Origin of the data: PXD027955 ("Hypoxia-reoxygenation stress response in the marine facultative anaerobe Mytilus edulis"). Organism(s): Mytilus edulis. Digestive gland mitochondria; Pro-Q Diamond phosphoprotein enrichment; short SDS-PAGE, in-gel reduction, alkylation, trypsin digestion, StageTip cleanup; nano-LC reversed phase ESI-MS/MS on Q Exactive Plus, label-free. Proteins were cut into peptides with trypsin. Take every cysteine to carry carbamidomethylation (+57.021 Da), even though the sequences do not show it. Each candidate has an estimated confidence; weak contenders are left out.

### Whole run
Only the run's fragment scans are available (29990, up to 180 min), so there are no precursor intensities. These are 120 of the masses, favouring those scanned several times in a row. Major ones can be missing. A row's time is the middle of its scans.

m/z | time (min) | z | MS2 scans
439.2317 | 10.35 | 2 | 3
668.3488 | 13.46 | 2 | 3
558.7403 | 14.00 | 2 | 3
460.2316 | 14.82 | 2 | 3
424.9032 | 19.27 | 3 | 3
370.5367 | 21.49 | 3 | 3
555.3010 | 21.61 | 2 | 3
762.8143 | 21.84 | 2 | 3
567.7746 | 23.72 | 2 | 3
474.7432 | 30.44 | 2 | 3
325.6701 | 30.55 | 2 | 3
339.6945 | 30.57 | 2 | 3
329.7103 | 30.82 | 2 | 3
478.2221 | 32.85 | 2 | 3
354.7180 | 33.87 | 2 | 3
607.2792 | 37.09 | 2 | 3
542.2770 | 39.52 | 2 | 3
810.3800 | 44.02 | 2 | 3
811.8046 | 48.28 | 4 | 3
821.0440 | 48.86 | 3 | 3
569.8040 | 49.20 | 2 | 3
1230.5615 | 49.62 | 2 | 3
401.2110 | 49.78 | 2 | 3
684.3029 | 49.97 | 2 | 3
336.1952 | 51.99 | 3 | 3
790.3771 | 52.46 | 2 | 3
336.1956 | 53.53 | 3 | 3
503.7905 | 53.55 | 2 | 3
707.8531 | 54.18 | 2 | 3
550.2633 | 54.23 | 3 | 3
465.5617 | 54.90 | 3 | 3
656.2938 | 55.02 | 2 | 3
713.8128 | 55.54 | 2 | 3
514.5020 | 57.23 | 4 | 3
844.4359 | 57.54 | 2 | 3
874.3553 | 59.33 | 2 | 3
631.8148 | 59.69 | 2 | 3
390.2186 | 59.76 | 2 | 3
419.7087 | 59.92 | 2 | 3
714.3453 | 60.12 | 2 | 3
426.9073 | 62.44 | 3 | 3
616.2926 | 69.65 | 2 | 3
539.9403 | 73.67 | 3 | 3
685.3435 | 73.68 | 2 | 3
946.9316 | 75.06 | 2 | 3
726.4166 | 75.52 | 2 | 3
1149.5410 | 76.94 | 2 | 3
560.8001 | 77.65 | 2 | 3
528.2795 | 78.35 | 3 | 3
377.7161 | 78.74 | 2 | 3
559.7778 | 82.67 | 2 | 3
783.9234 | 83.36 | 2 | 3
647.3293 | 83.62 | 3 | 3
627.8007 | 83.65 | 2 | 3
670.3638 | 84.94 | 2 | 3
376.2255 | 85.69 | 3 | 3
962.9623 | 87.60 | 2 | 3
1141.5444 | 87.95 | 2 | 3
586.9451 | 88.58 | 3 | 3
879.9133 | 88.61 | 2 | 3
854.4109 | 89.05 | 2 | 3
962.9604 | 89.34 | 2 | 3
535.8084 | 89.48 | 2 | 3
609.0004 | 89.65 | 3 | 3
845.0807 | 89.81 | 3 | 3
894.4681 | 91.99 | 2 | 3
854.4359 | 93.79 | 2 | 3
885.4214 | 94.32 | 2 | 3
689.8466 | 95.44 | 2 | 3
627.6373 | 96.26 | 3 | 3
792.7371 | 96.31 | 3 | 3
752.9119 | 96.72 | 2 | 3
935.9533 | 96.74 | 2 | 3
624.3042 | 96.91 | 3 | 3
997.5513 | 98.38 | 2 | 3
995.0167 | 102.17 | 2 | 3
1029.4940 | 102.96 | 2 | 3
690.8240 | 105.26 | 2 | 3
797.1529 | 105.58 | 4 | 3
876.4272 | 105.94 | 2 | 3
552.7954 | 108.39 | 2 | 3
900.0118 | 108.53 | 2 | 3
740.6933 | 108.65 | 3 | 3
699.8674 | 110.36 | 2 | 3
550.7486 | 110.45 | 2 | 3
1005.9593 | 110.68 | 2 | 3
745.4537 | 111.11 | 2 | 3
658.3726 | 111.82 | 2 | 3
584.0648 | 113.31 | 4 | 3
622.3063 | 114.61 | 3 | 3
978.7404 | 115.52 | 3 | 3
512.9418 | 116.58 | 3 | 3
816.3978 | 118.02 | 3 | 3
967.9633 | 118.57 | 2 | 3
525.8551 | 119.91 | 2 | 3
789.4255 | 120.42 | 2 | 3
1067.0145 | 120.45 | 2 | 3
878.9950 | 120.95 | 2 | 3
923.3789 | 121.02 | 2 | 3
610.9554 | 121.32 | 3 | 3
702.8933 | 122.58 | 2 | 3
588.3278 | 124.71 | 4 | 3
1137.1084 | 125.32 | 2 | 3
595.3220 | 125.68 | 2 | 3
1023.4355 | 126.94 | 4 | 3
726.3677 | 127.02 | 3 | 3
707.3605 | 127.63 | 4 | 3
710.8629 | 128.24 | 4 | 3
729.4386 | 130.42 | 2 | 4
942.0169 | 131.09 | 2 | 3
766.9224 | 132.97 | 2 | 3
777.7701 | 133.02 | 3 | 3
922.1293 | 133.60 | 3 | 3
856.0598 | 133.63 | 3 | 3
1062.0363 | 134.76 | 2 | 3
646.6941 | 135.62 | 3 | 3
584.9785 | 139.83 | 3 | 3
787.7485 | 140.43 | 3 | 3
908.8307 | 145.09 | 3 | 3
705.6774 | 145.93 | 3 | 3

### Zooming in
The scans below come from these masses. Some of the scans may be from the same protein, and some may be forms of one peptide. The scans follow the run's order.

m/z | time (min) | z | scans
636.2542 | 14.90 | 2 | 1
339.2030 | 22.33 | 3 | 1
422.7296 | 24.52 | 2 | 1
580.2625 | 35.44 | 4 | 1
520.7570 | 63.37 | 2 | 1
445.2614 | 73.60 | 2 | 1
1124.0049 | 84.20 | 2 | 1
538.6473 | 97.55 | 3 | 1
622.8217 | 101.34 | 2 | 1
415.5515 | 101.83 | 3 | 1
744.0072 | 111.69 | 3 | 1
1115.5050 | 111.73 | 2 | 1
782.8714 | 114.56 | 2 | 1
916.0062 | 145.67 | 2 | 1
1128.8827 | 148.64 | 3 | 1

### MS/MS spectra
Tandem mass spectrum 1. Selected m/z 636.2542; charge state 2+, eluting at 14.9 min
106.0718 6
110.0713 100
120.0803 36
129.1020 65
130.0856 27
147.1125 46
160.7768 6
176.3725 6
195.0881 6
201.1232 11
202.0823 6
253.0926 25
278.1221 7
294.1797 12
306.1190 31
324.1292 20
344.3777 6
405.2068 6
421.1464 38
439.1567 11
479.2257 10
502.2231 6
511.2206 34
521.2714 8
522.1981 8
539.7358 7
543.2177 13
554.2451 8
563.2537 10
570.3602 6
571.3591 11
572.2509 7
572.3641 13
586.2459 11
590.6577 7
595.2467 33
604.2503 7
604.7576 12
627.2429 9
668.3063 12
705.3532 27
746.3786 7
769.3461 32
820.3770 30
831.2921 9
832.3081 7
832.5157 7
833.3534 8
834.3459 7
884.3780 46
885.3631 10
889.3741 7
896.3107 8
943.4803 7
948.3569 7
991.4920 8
Peptide candidates:
1. EGHDTM(ox)SGM(ox)FK, probability 99%
Peak assignments:
110.0713 imm(H)
120.0803 imm(F)
129.1020 y1-H2O
130.0856 y1-NH3
147.1125 y1
294.1797 y2
306.1190 b3-H2O
324.1292 b3
421.1464 b4-H2O
439.1567 b4
511.2206 y9-CH4SO^2
521.2714 y5-CH4SO
522.1981 b5-H2O
543.2177 y9^2
604.2503 p-CH4SO^2
627.2429 p-H2O^2
668.3063 y6-CH4SO
831.2921 b8
833.3534 y7
884.3780 y8-CH4SO

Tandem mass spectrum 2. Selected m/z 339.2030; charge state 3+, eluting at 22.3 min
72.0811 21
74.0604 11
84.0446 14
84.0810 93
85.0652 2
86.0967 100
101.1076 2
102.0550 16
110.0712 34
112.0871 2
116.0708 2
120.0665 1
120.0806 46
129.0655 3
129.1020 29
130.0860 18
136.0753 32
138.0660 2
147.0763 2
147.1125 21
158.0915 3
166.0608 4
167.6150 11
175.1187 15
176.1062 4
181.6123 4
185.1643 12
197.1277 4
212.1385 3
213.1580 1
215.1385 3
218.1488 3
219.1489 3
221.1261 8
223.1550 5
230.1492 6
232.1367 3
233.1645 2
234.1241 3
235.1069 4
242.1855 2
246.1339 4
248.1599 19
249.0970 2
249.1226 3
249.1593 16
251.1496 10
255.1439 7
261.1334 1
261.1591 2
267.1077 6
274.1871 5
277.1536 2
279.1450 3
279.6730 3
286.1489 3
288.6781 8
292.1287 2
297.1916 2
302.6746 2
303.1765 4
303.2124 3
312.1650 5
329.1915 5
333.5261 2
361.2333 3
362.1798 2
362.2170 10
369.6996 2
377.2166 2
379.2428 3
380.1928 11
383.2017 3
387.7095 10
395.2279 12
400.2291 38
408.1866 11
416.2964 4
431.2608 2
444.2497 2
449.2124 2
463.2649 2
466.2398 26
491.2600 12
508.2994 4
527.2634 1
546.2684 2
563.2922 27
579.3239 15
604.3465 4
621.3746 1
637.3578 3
Peptide candidates:
1. KLHEIFTK, probability 99%
Peak assignments:
74.0604 y1^2
84.0446 imm(E-H2O)
84.0810 imm(K-NH3)
86.0967 imm(L/I)
101.1076 a1
102.0550 imm(E)
110.0712 imm(H)
116.0708 y2-NH3^2
120.0806 imm(F)
129.1020 y1-H2O
130.0860 y1-NH3
147.1125 y1
181.6123 b3-NH3^2
230.1492 y2-H2O
242.1855 b2
246.1339 b4-NH3^2
248.1599 y2
302.6746 b5-NH3^2
333.5261 p-NH3^3
361.2333 b3-H2O
362.1798 internal-LHE-H2O
362.2170 b3-NH3
377.2166 y3-H2O
379.2428 b3
380.1928 internal-LHE
387.7095 y6^2
395.2279 y3
444.2497 y7^2
491.2600 b4-NH3
508.2994 p^2
527.2634 internal-HEIF
604.3465 b5-NH3
621.3746 b5
637.3578 y5

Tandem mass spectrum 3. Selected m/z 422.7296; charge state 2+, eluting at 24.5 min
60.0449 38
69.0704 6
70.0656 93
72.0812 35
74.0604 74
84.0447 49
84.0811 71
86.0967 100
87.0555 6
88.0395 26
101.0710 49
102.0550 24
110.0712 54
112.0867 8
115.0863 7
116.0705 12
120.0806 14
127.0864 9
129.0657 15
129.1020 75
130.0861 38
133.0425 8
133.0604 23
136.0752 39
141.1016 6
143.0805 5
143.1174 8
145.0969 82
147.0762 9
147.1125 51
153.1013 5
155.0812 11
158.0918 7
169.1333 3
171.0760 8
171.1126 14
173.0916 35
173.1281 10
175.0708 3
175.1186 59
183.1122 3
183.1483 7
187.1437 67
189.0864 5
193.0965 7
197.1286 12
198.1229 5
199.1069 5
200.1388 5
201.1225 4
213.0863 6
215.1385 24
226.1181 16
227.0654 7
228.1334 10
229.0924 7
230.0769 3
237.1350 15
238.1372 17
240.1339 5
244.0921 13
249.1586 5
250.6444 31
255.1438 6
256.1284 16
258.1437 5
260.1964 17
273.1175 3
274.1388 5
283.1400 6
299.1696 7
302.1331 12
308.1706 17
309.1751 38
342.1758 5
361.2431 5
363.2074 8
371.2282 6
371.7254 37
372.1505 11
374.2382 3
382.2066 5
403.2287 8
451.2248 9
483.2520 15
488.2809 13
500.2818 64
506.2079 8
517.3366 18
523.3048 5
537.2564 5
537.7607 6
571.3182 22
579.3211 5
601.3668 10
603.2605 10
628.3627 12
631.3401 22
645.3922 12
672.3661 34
Peptide candidates:
1. TATAPLDR, probability 99%
Peak assignments:
70.0656 imm(P)
74.0604 a1
86.0967 imm(L/I)
88.0395 imm(D)
112.0867 imm(R-NH3)
145.0969 a2
155.0812 b2-H2O
158.0918 y1-NH3
173.0916 b2
175.1186 y1
250.6444 y4^2
256.1284 b3-H2O
273.1175 y2-NH3
274.1388 b3
403.2287 y3
483.2520 y4-NH3
500.2818 y4
571.3182 y5
672.3661 y6

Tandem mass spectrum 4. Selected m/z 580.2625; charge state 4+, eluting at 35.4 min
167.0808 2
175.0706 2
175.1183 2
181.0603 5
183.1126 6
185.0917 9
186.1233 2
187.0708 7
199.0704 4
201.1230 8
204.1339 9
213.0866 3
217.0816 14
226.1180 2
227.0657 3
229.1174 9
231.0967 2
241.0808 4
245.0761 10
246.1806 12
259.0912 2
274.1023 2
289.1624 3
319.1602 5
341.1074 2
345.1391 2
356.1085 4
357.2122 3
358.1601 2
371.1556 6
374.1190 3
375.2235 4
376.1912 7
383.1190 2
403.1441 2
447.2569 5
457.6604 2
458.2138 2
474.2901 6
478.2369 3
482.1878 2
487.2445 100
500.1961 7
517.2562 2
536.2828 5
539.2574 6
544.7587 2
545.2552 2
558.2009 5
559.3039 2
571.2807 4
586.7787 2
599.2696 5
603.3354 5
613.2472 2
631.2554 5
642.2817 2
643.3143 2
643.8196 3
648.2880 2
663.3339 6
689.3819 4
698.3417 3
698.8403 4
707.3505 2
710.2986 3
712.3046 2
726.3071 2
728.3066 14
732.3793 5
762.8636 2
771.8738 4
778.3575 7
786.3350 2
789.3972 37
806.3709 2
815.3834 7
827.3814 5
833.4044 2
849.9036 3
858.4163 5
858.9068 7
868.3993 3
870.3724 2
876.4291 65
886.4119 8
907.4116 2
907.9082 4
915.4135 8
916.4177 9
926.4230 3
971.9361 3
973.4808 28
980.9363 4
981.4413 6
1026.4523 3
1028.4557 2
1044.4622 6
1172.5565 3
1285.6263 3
Peptide candidates:
1. LDEEDSSEQLKEHDTDKDGK, probability 99%
Peak assignments:
186.1233 y2-H2O
201.1230 a2
204.1339 y2
229.1174 b2
319.1602 y3
345.1391 internal-SEQ
356.1085 internal-DEE-H2O
358.1601 b3
374.1190 internal-DEE
447.2569 y4
458.2138 y8^2
545.2552 y5-NH3
586.7787 y10^2
643.3143 y11^2
643.8196 y11^2 13C
663.3339 y6
698.3417 y12-H2O^2
698.8403 y12-NH3^2
707.3505 y12^2
762.8636 y13-H2O^2
771.8738 y13^2
778.3575 y7
806.3709 y14-H2O^2
815.3834 y14^2
849.9036 y15-H2O^2
858.9068 y15^2
870.3724 b15-NH3^2
907.4116 y16-H2O^2
907.9082 y16-NH3^2
915.4135 y8
916.4177 y16^2
971.9361 y17-H2O^2
980.9363 y17^2
981.4413 y17^2 13C
1026.4523 y9-H2O
1044.4622 y9
1172.5565 y10
1285.6263 y11
Probable co-eluting peptide: ADPSGEEVEVK/2 at m/z 580.28, with b2 187.0708, y2 246.1806, b4 371.1556, y3 375.2235, y4 474.2901, y5 603.3354, y6 732.3793, y7 789.3972, y8 876.4291, y9 973.4808

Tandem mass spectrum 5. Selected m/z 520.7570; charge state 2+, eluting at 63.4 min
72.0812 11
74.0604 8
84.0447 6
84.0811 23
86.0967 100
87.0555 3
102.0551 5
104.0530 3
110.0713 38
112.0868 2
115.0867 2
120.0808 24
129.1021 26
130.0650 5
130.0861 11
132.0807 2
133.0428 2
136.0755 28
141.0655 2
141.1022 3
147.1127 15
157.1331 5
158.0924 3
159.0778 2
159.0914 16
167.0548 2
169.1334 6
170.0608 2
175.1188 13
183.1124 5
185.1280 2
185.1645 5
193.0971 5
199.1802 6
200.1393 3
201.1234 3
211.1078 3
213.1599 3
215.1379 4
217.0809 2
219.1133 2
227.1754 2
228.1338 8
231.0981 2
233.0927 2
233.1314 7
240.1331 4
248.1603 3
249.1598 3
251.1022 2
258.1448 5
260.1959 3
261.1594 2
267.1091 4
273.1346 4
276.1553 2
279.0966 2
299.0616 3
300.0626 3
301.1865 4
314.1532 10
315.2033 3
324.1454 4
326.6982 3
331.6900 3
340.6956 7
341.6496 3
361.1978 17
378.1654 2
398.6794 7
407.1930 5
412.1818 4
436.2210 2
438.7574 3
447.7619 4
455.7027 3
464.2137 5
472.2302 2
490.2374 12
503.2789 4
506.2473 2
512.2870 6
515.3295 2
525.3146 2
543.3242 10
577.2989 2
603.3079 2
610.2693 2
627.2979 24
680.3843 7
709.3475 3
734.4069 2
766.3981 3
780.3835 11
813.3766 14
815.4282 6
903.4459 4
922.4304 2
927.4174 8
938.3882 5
Peptide candidates:
1. INWHEWR, probability 99%
Peak assignments:
84.0447 imm(E-H2O)
86.0967 imm(L/I)
87.0555 imm(N)
102.0551 imm(E)
110.0713 imm(H)
112.0868 imm(R-NH3)
158.0924 y1-NH3
159.0914 imm(W)
175.1188 y1
200.1393 a2
211.1078 b2-NH3
228.1338 b2
267.1091 internal-HE
314.1532 y4^2
324.1454 internal-WH
361.1978 y2
398.6794 y5-NH3^2
407.1930 y5^2
455.7027 y6-NH3^2
464.2137 y6^2
472.2302 y3-H2O
490.2374 y3
610.2693 y4-NH3
627.2979 y4
813.3766 y5
927.4174 y6

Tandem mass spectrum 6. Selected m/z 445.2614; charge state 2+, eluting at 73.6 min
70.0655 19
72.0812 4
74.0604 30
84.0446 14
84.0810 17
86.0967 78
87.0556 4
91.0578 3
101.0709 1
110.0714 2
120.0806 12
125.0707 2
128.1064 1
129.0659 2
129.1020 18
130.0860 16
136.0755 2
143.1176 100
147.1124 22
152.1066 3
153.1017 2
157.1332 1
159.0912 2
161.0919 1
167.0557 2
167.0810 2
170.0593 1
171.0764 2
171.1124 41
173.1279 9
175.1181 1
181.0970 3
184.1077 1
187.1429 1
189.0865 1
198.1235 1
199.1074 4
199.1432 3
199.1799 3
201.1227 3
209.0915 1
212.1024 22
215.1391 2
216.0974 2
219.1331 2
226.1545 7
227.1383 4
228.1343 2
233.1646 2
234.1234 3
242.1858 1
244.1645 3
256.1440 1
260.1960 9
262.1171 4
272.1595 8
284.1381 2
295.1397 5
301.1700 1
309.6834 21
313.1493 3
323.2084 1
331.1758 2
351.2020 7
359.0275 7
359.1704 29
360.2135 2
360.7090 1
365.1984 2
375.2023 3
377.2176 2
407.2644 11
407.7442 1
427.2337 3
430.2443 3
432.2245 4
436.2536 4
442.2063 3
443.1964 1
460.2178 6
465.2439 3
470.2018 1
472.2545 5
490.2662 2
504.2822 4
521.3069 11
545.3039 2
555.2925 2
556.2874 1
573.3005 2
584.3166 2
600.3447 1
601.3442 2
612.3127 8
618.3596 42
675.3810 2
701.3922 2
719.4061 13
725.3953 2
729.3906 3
Peptide candidates:
1. GLTPNFLK, probability 99%
Peak assignments:
70.0655 imm(P)
74.0604 imm(T)
84.0810 imm(K-NH3)
86.0967 imm(L/I)
87.0556 imm(N)
120.0806 imm(F)
129.1020 y1-H2O
130.0860 y1-NH3
143.1176 a2
147.1124 y1
153.1017 b2-H2O
171.1124 b2
181.0970 internal-TP-H2O
184.1077 internal-PN-CO
187.1429 internal-LT-CO
199.1074 internal-TP
212.1024 internal-PN
215.1391 internal-LT
234.1234 internal-NF-CO
242.1858 y2-H2O
244.1645 a3
260.1960 y2
262.1171 internal-NF
272.1595 b3
295.1397 internal-TPN-H2O
301.1700 y5-NH3^2
309.6834 y5^2
313.1493 internal-TPN
351.2020 b4-H2O
359.1704 internal-PNF
375.2023 internal-NFL
407.2644 y3
407.7442 y7-H2O^2
436.2536 p-H2O^2
460.2178 internal-TPNF
465.2439 b5-H2O
472.2545 internal-PNFL
504.2822 y4-NH3
521.3069 y4
612.3127 b6-H2O
618.3596 y5
701.3922 y6-H2O
719.4061 y6
725.3953 b7-H2O

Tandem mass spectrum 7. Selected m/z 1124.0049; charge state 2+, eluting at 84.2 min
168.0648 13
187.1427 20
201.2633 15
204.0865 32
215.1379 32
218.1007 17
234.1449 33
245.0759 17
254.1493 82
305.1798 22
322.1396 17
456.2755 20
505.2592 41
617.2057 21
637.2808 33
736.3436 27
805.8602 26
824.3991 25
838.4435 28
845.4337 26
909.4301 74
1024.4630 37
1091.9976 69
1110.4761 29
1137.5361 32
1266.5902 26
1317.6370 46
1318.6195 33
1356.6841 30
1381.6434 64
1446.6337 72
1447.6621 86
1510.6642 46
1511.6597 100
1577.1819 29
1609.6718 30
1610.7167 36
Peptide candidates:
1. LTGYSDVEDELDEM(ox)KAEASK at M+1, probability 99%
Peak assignments:
187.1427 a2
215.1379 b2
234.1449 y2
254.1493 b3-H2O
305.1798 y3
322.1396 internal-TGY
505.2592 y5
637.2808 b6
736.3436 b7
845.4337 y8-CH4SO
909.4301 y8
1024.4630 y9
1137.5361 y10
1266.5902 y11
1510.6642 y13
1511.6597 y13 13C

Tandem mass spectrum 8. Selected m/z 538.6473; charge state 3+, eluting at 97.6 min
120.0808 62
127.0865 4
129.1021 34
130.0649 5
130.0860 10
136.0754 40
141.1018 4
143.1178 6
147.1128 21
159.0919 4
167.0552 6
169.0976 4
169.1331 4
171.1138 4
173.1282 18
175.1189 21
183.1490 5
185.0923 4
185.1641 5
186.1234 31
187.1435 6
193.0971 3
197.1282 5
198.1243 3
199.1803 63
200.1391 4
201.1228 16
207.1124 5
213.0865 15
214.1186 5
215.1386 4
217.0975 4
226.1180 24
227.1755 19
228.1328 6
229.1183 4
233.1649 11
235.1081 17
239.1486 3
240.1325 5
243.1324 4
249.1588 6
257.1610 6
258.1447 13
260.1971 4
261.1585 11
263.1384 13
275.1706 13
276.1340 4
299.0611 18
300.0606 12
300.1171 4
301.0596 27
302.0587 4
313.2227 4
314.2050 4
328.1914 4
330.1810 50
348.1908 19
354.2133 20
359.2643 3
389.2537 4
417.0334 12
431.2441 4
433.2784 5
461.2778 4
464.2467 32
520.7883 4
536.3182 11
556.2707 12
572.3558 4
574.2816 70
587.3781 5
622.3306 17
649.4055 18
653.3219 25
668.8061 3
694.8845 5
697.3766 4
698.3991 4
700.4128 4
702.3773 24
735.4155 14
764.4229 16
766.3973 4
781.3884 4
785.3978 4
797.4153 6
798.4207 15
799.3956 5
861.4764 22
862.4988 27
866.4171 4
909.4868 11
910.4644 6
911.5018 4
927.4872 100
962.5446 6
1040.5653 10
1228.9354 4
Peptide candidates:
1. LLFSLLPQKPSDQK, probability 99%
Peak assignments:
120.0808 imm(F)
129.1021 y1-H2O
130.0860 y1-NH3
147.1128 y1
199.1803 a2
227.1755 b2
257.1610 y2-H2O
258.1447 y2-NH3
275.1706 y2
300.1171 internal-PSD
314.2050 internal-SLL
330.1810 internal-LFS-H2O
348.1908 internal-LFS
354.2133 internal-PQK
433.2784 a4
461.2778 b4
464.2467 y8^2
520.7883 y9^2
556.2707 y5-H2O
574.2816 y5
653.3219 internal-PQKPSD
702.3773 y6
910.4644 y8-NH3
927.4872 y8
1040.5653 y9

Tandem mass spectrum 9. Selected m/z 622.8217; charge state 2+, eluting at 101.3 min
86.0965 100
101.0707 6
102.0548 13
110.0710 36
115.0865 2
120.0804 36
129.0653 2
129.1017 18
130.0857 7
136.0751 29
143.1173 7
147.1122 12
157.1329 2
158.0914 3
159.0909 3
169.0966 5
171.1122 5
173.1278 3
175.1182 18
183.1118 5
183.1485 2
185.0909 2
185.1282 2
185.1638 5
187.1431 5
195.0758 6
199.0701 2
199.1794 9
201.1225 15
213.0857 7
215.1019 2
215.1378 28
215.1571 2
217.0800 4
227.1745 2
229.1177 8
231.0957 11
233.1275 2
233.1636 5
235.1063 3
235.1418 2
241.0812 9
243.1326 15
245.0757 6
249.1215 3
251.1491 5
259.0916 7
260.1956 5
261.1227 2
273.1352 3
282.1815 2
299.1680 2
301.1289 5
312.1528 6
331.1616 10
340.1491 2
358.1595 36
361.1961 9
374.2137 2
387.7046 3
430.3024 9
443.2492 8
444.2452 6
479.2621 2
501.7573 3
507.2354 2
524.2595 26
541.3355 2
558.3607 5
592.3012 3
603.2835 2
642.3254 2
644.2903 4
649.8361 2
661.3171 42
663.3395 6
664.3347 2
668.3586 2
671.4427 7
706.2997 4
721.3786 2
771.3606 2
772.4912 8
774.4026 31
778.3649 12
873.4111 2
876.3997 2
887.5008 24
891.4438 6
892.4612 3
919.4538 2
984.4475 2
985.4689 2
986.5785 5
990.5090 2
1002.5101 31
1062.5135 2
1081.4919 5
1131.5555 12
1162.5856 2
Peptide candidates:
1. LEDILHYWR, probability 90%
Peak assignments:
86.0965 imm(L/I)
102.0548 imm(E)
110.0710 imm(H)
136.0751 imm(Y)
158.0914 y1-NH3
159.0909 imm(W)
175.1182 y1
199.1794 internal-IL-CO
201.1225 internal-DI-CO
215.1378 a2
217.0800 internal-ED-CO
227.1745 internal-IL
229.1177 internal-DI
243.1326 b2
245.0757 internal-ED
251.1491 internal-LH
273.1352 internal-HY-CO
301.1289 internal-HY
331.1616 y4^2
340.1491 b3-H2O
358.1595 b3
361.1961 y2
387.7046 y5^2
444.2452 y6^2
479.2621 internal-DILH
501.7573 y7^2
507.2354 y3-NH3
524.2595 y3
644.2903 y4-NH3
661.3171 y4
721.3786 b6
774.4026 y5
1002.5101 y7
1131.5555 y8

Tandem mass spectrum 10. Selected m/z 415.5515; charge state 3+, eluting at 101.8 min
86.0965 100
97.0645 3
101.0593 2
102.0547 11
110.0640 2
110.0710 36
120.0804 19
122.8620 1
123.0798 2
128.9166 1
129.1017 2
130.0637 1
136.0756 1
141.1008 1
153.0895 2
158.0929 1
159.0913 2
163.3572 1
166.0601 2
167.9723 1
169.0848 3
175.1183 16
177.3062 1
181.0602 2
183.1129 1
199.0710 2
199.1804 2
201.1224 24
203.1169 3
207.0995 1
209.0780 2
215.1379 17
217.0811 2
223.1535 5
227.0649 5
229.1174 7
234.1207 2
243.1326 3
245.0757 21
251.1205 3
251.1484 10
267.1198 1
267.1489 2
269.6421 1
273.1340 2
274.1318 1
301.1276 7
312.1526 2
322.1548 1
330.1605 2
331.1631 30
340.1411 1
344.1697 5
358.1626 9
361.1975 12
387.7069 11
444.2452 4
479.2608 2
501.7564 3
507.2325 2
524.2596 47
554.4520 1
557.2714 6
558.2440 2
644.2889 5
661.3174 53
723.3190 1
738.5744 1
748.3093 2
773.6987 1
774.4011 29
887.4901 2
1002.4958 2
The same neutral mass as scan 9, in a different charge state and at about the same time. Recurring here: scan 9's y2, y3, y4, y4^2, y5, y5^2, y6^2 and y7^2.
Peptide candidates:
1. LEDILHYWR, probability 99%
Peak assignments:
86.0965 imm(L/I)
102.0547 imm(E)
110.0710 imm(H)
136.0756 imm(Y)
158.0929 y1-NH3
159.0913 imm(W)
175.1183 y1
201.1224 internal-DI-CO
215.1379 a2
217.0811 internal-ED-CO
223.1535 internal-LH-CO
227.0649 internal-ED-H2O
229.1174 internal-DI
243.1326 b2
245.0757 internal-ED
251.1484 internal-LH
273.1340 internal-HY-CO
301.1276 internal-HY
330.1605 a3
331.1631 y4^2
344.1697 y2-NH3
358.1626 b3
361.1975 y2
387.7069 y5^2
444.2452 y6^2
479.2608 internal-DILH
501.7564 y7^2
507.2325 y3-NH3
524.2596 y3
557.2714 y8-H2O^2
644.2889 y4-NH3
661.3174 y4
774.4011 y5
887.4901 y6

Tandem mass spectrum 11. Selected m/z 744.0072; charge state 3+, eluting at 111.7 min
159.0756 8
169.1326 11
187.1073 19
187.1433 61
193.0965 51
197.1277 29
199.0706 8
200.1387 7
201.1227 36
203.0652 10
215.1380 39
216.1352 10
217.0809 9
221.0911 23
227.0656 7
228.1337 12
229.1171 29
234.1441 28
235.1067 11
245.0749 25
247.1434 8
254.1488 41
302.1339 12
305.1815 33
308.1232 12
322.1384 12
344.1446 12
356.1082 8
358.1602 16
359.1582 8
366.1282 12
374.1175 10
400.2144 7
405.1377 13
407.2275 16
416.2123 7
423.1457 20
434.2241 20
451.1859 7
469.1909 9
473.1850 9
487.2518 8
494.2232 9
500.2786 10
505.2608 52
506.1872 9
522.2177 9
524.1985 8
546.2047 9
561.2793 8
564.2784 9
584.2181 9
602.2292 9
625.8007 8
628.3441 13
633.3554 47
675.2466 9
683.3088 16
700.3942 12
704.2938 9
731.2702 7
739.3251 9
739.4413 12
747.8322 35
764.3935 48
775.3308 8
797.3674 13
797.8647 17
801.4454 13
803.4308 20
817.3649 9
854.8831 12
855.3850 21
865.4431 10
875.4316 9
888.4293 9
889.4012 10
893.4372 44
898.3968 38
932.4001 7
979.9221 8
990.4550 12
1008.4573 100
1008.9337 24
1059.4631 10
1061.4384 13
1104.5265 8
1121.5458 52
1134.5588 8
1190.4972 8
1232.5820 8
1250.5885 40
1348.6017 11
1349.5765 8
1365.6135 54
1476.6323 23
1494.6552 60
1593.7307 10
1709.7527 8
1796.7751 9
Peptide candidates:
1. LTGYSDVEDELDEMKAEASK, probability 99%
Peak assignments:
159.0756 internal-TG
187.1433 a2
193.0965 internal-GY-CO
197.1277 b2-H2O
200.1387 internal-KA
201.1227 internal-VE-CO
203.0652 internal-SD
215.1380 b2
216.1352 y2-H2O
217.0809 internal-ED-CO
221.0911 internal-GY
227.0656 internal-ED-H2O
229.1171 internal-VE
234.1441 y2
245.0749 internal-ED
254.1488 b3-H2O
302.1339 internal-SDV
305.1815 y3
308.1232 internal-GYS
322.1384 internal-TGY
344.1446 internal-DVE
356.1082 internal-EDE-H2O
358.1602 internal-DEL
366.1282 internal-YSD
374.1175 internal-EDE
416.2123 y4-H2O
434.2241 y4
473.1850 internal-VEDE
487.2518 y5-H2O
505.2608 y5
561.2793 y10^2
625.8007 y11^2
633.3554 y6
683.3088 y12^2
739.3251 y13-NH3^2
747.8322 y13^2
764.3935 y7
797.3674 y14^2
797.8647 y14^2 13C
854.8831 y15^2
855.3850 y15^2 13C
875.4316 y8-H2O
893.4372 y8
898.3968 y16^2
979.9221 y17^2
990.4550 y9-H2O
1008.4573 y9
1104.5265 y10-NH3
1121.5458 y10
1232.5820 y11-H2O
1250.5885 y11
1348.6017 y12-NH3
1365.6135 y12
1476.6323 y13-H2O
1494.6552 y13
1593.7307 y14
1796.7751 b16

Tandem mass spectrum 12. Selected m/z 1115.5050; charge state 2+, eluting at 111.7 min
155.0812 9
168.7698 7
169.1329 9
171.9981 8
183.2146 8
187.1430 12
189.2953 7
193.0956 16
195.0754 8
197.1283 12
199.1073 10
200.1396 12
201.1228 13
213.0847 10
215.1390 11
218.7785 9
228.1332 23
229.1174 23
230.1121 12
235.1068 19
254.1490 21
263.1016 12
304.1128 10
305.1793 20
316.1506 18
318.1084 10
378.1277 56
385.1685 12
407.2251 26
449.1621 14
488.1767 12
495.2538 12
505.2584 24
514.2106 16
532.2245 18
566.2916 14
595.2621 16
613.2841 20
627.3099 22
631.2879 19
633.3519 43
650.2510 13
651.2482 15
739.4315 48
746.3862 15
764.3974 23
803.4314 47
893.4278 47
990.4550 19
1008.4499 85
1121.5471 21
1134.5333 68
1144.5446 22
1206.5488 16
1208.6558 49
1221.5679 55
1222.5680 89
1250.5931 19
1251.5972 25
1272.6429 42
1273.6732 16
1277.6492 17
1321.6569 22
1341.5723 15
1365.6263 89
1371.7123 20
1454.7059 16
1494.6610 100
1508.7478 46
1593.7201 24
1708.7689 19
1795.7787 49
Same neutral mass as scan 11, at another charge and at about the same time. Recurring here: that scan's y7, y8, y9, y10, y11, y12, y13 and y14.
Peptide candidates:
1. LTGYSDVEDELDEMKAEASK, probability 99%
Peak assignments:
187.1430 a2
197.1283 b2-H2O
200.1396 internal-KA
201.1228 internal-VE-CO
215.1390 b2
229.1174 internal-VE
254.1490 b3-H2O
305.1793 y3
505.2584 y5
633.3519 y6
746.3862 y7-H2O
764.3974 y7
893.4278 y8
990.4550 y9-H2O
1008.4499 y9
1121.5471 y10
1222.5680 b11
1250.5931 y11
1251.5972 y11 13C
1365.6263 y12
1494.6610 y13
1593.7201 y14
1708.7689 y15
1795.7787 y16

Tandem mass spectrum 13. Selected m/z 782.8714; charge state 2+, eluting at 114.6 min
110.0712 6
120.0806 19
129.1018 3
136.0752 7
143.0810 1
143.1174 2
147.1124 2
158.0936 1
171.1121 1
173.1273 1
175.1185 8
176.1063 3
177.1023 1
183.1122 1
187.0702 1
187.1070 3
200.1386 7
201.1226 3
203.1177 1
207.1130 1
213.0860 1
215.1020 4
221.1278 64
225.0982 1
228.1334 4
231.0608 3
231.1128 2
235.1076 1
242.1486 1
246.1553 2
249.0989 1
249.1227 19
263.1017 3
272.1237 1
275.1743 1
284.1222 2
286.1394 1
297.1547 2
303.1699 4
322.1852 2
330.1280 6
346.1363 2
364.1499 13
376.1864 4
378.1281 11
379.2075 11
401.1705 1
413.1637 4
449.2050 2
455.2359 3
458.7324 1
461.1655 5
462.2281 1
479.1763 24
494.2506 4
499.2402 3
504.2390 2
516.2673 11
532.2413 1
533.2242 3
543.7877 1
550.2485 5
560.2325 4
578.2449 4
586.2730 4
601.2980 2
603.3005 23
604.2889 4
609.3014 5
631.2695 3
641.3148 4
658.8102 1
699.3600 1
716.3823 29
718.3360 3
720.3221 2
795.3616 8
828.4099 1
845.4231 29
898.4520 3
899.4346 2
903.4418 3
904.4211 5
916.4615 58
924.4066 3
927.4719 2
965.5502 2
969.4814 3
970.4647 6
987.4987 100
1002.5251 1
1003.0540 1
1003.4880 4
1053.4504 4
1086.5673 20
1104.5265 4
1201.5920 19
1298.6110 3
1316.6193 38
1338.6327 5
Peptide candidates:
1. TFDDVAAELSHGFR, probability 99%
Peak assignments:
110.0712 imm(H)
120.0806 imm(F)
143.0810 internal-AA
143.1174 internal-VA-CO
158.0936 y1-NH3
171.1121 internal-VA
173.1273 internal-LS-CO
175.1185 y1
183.1122 internal-LS-H2O
187.1070 internal-DV-CO
201.1226 internal-LS
215.1020 internal-DV
221.1278 a2
225.0982 internal-SH
231.0608 internal-DD
231.1128 b2-H2O
235.1076 internal-FD-CO
242.1486 internal-VAA
249.1227 b2
263.1017 internal-FD
272.1237 internal-AAE
286.1394 internal-DVA
322.1852 y2
330.1280 internal-DDV
346.1363 b3-H2O
364.1499 b3
378.1281 internal-FDD
379.2075 y3
458.7324 y8^2
461.1655 b4-H2O
479.1763 b4
494.2506 y9^2
499.2402 y4-NH3
516.2673 y4
543.7877 y10^2
550.2485 a5
560.2325 b5-H2O
578.2449 b5
586.2730 y5-NH3
601.2980 y11^2
603.3005 y5
631.2695 b6-H2O
658.8102 y12^2
699.3600 y6-NH3
716.3823 y6
720.3221 b7
845.4231 y7
898.4520 y8-H2O
899.4346 y8-NH3
916.4615 y8
969.4814 y9-H2O
970.4647 y9-NH3
987.4987 y9
1086.5673 y10
1201.5920 y11
1298.6110 y12-H2O
1316.6193 y12

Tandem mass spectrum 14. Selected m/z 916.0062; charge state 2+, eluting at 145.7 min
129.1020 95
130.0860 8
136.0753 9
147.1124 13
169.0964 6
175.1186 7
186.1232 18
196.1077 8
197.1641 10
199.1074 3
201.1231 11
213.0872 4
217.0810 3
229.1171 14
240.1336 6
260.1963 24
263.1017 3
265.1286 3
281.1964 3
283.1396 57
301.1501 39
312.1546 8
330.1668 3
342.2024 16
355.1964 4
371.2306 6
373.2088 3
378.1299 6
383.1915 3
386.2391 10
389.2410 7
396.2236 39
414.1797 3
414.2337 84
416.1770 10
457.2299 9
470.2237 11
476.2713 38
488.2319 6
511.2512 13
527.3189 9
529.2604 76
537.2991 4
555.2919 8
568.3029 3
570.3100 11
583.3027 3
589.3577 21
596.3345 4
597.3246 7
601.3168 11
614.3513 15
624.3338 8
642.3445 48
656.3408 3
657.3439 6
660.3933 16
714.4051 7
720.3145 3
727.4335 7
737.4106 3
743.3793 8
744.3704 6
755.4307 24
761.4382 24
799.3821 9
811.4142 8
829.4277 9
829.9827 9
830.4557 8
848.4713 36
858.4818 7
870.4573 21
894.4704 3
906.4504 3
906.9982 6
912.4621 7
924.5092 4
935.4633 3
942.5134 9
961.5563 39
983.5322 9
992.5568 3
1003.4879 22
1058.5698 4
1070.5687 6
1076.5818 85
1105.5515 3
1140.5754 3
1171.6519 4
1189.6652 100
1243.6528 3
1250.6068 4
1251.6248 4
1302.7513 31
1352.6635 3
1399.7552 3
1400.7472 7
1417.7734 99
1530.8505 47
Peptide candidates:
1. DGKIDIIDLSTALSELK, probability 99%
Peak assignments:
129.1020 y1-H2O
130.0860 y1-NH3
147.1124 y1
186.1232 internal-GK
201.1231 internal-LS
217.0810 internal-SE
229.1171 internal-ID
260.1963 y2
283.1396 b3-H2O
301.1501 b3
312.1546 internal-LSE-H2O
330.1668 internal-LSE
342.2024 internal-IDI
371.2306 y3-H2O
373.2088 internal-LSTA
386.2391 a4
389.2410 y3
396.2236 b4-H2O
414.2337 b4
457.2299 internal-DIID
476.2713 y4
511.2512 b5-H2O
529.2604 b5
589.3577 y5
614.3513 a6
624.3338 b6-H2O
642.3445 b6
660.3933 y6
727.4335 a7
737.4106 b7-H2O
755.4307 b7
761.4382 y7
829.9827 y15^2
830.4557 y8-H2O
848.4713 y8
858.4818 y16^2
870.4573 b8
906.9982 p-H2O^2
961.5563 y9
983.5322 b9
1058.5698 y10-H2O
1070.5687 b10
1076.5818 y10
1171.6519 y11-H2O
1189.6652 y11
1302.7513 y12
1399.7552 y13-H2O
1400.7472 y13-NH3
1417.7734 y13
1530.8505 y14

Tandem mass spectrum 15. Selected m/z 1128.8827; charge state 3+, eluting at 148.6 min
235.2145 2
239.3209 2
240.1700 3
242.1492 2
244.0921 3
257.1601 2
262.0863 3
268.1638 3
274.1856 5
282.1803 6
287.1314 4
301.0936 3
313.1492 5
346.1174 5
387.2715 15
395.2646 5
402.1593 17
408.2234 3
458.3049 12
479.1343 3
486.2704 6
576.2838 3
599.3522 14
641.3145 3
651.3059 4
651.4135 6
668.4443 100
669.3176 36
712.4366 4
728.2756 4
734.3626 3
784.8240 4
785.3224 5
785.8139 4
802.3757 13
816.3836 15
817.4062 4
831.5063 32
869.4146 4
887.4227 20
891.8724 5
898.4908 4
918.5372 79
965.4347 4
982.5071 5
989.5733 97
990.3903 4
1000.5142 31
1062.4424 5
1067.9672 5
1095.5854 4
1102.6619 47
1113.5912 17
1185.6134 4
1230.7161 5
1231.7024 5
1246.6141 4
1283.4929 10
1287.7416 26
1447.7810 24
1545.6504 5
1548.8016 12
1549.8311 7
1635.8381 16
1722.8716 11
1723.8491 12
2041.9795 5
Peptide candidates:
1. TGGADPGIFALLACGTCSSTCGQLASYPLALVR, probability 99%
Peak assignments:
242.1492 internal-QL
244.0921 internal-GAD
257.1601 y2-NH3
262.0863 internal-TC
268.1638 internal-PGI
274.1856 y2
282.1803 internal-PLA
287.1314 b4
346.1174 internal-CGQ
387.2715 y3
395.2646 internal-PLAL
402.1593 b5
458.3049 y4
479.1343 internal-CGTC
486.2704 internal-PGIFA
599.3522 internal-PGIFAL
651.3059 b8-H2O
651.4135 y6-NH3
668.4443 y6
669.3176 b8
816.3836 b9
831.5063 y7
869.4146 b10-H2O
887.4227 b10
918.5372 y8
982.5071 b11-H2O
989.5733 y9
1000.5142 b11
1095.5854 b12-H2O
1102.6619 y10
1113.5912 b12
1230.7161 y11
1287.7416 y12
1447.7810 y13
1548.8016 y14
1635.8381 y15
1722.8716 y16

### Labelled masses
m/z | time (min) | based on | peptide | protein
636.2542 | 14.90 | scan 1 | EGHDTM(ox)SGM(ox)FK | SLC25A23S (A0A8S3RCR9)
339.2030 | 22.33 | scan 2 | KLHEIFTK | SLC25A23S (A0A8S3RCR9)
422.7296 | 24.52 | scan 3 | TATAPLDR | SLC25A23S (A0A8S3RCR9)
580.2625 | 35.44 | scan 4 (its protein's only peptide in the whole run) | LDEEDSSEQLKEHDTDKDGK | EF-hand domain-containing protein (A0A8S3VAT8) (rests on one peptide)
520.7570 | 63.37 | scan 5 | INWHEWR | SLC25A23S (A0A8S3RCR9)
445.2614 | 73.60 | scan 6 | GLTPNFLK | SLC25A23S (A0A8S3RCR9)
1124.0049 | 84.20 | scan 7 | LTGYSDVEDELDEM(ox)KAEASK at M+1 | Major facilitator superfamily (MFS) profile domain-containing protein (A0A8S3REW9)
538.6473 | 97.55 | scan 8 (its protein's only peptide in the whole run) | LLFSLLPQKPSDQK | Protein YIPF3 (A0A8S3V6I7) (rests on one peptide)
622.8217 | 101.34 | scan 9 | LEDILHYWR | SLC25A23S (A0A8S3RCR9)
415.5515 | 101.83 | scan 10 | LEDILHYWR | SLC25A23S (A0A8S3RCR9)
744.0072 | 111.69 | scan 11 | LTGYSDVEDELDEMKAEASK | Major facilitator superfamily (MFS) profile domain-containing protein (A0A8S3REW9)
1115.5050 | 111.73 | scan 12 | LTGYSDVEDELDEMKAEASK | Major facilitator superfamily (MFS) profile domain-containing protein (A0A8S3REW9)
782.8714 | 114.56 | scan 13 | TFDDVAAELSHGFR | Major facilitator superfamily (MFS) profile domain-containing protein (A0A8S3REW9)
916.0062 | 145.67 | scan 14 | DGKIDIIDLSTALSELK | SLC25A23S (A0A8S3RCR9)
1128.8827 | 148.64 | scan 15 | TGGADPGIFALLACGTCSSTCGQLASYPLALVR | SLC25A23S (A0A8S3RCR9)

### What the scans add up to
- Scans 1, 2, 3, 5, 6, 9, 10, 14 and 15: 8 peptides of SLC25A23S (MEDL_18831, A0A8S3RCR9). These scans cover residues 31-47, 85-92, 138-144, 156-164, 207-214, 373-405, 413-423 and 437-444 of its 468 residues.
- Scans 7, 11, 12 and 13: 2 peptides of Major facilitator superfamily (MFS) profile domain-containing protein (MEDL_19721, A0A8S3REW9). These scans cover residues 279-298 and 515-528 of its 550 residues.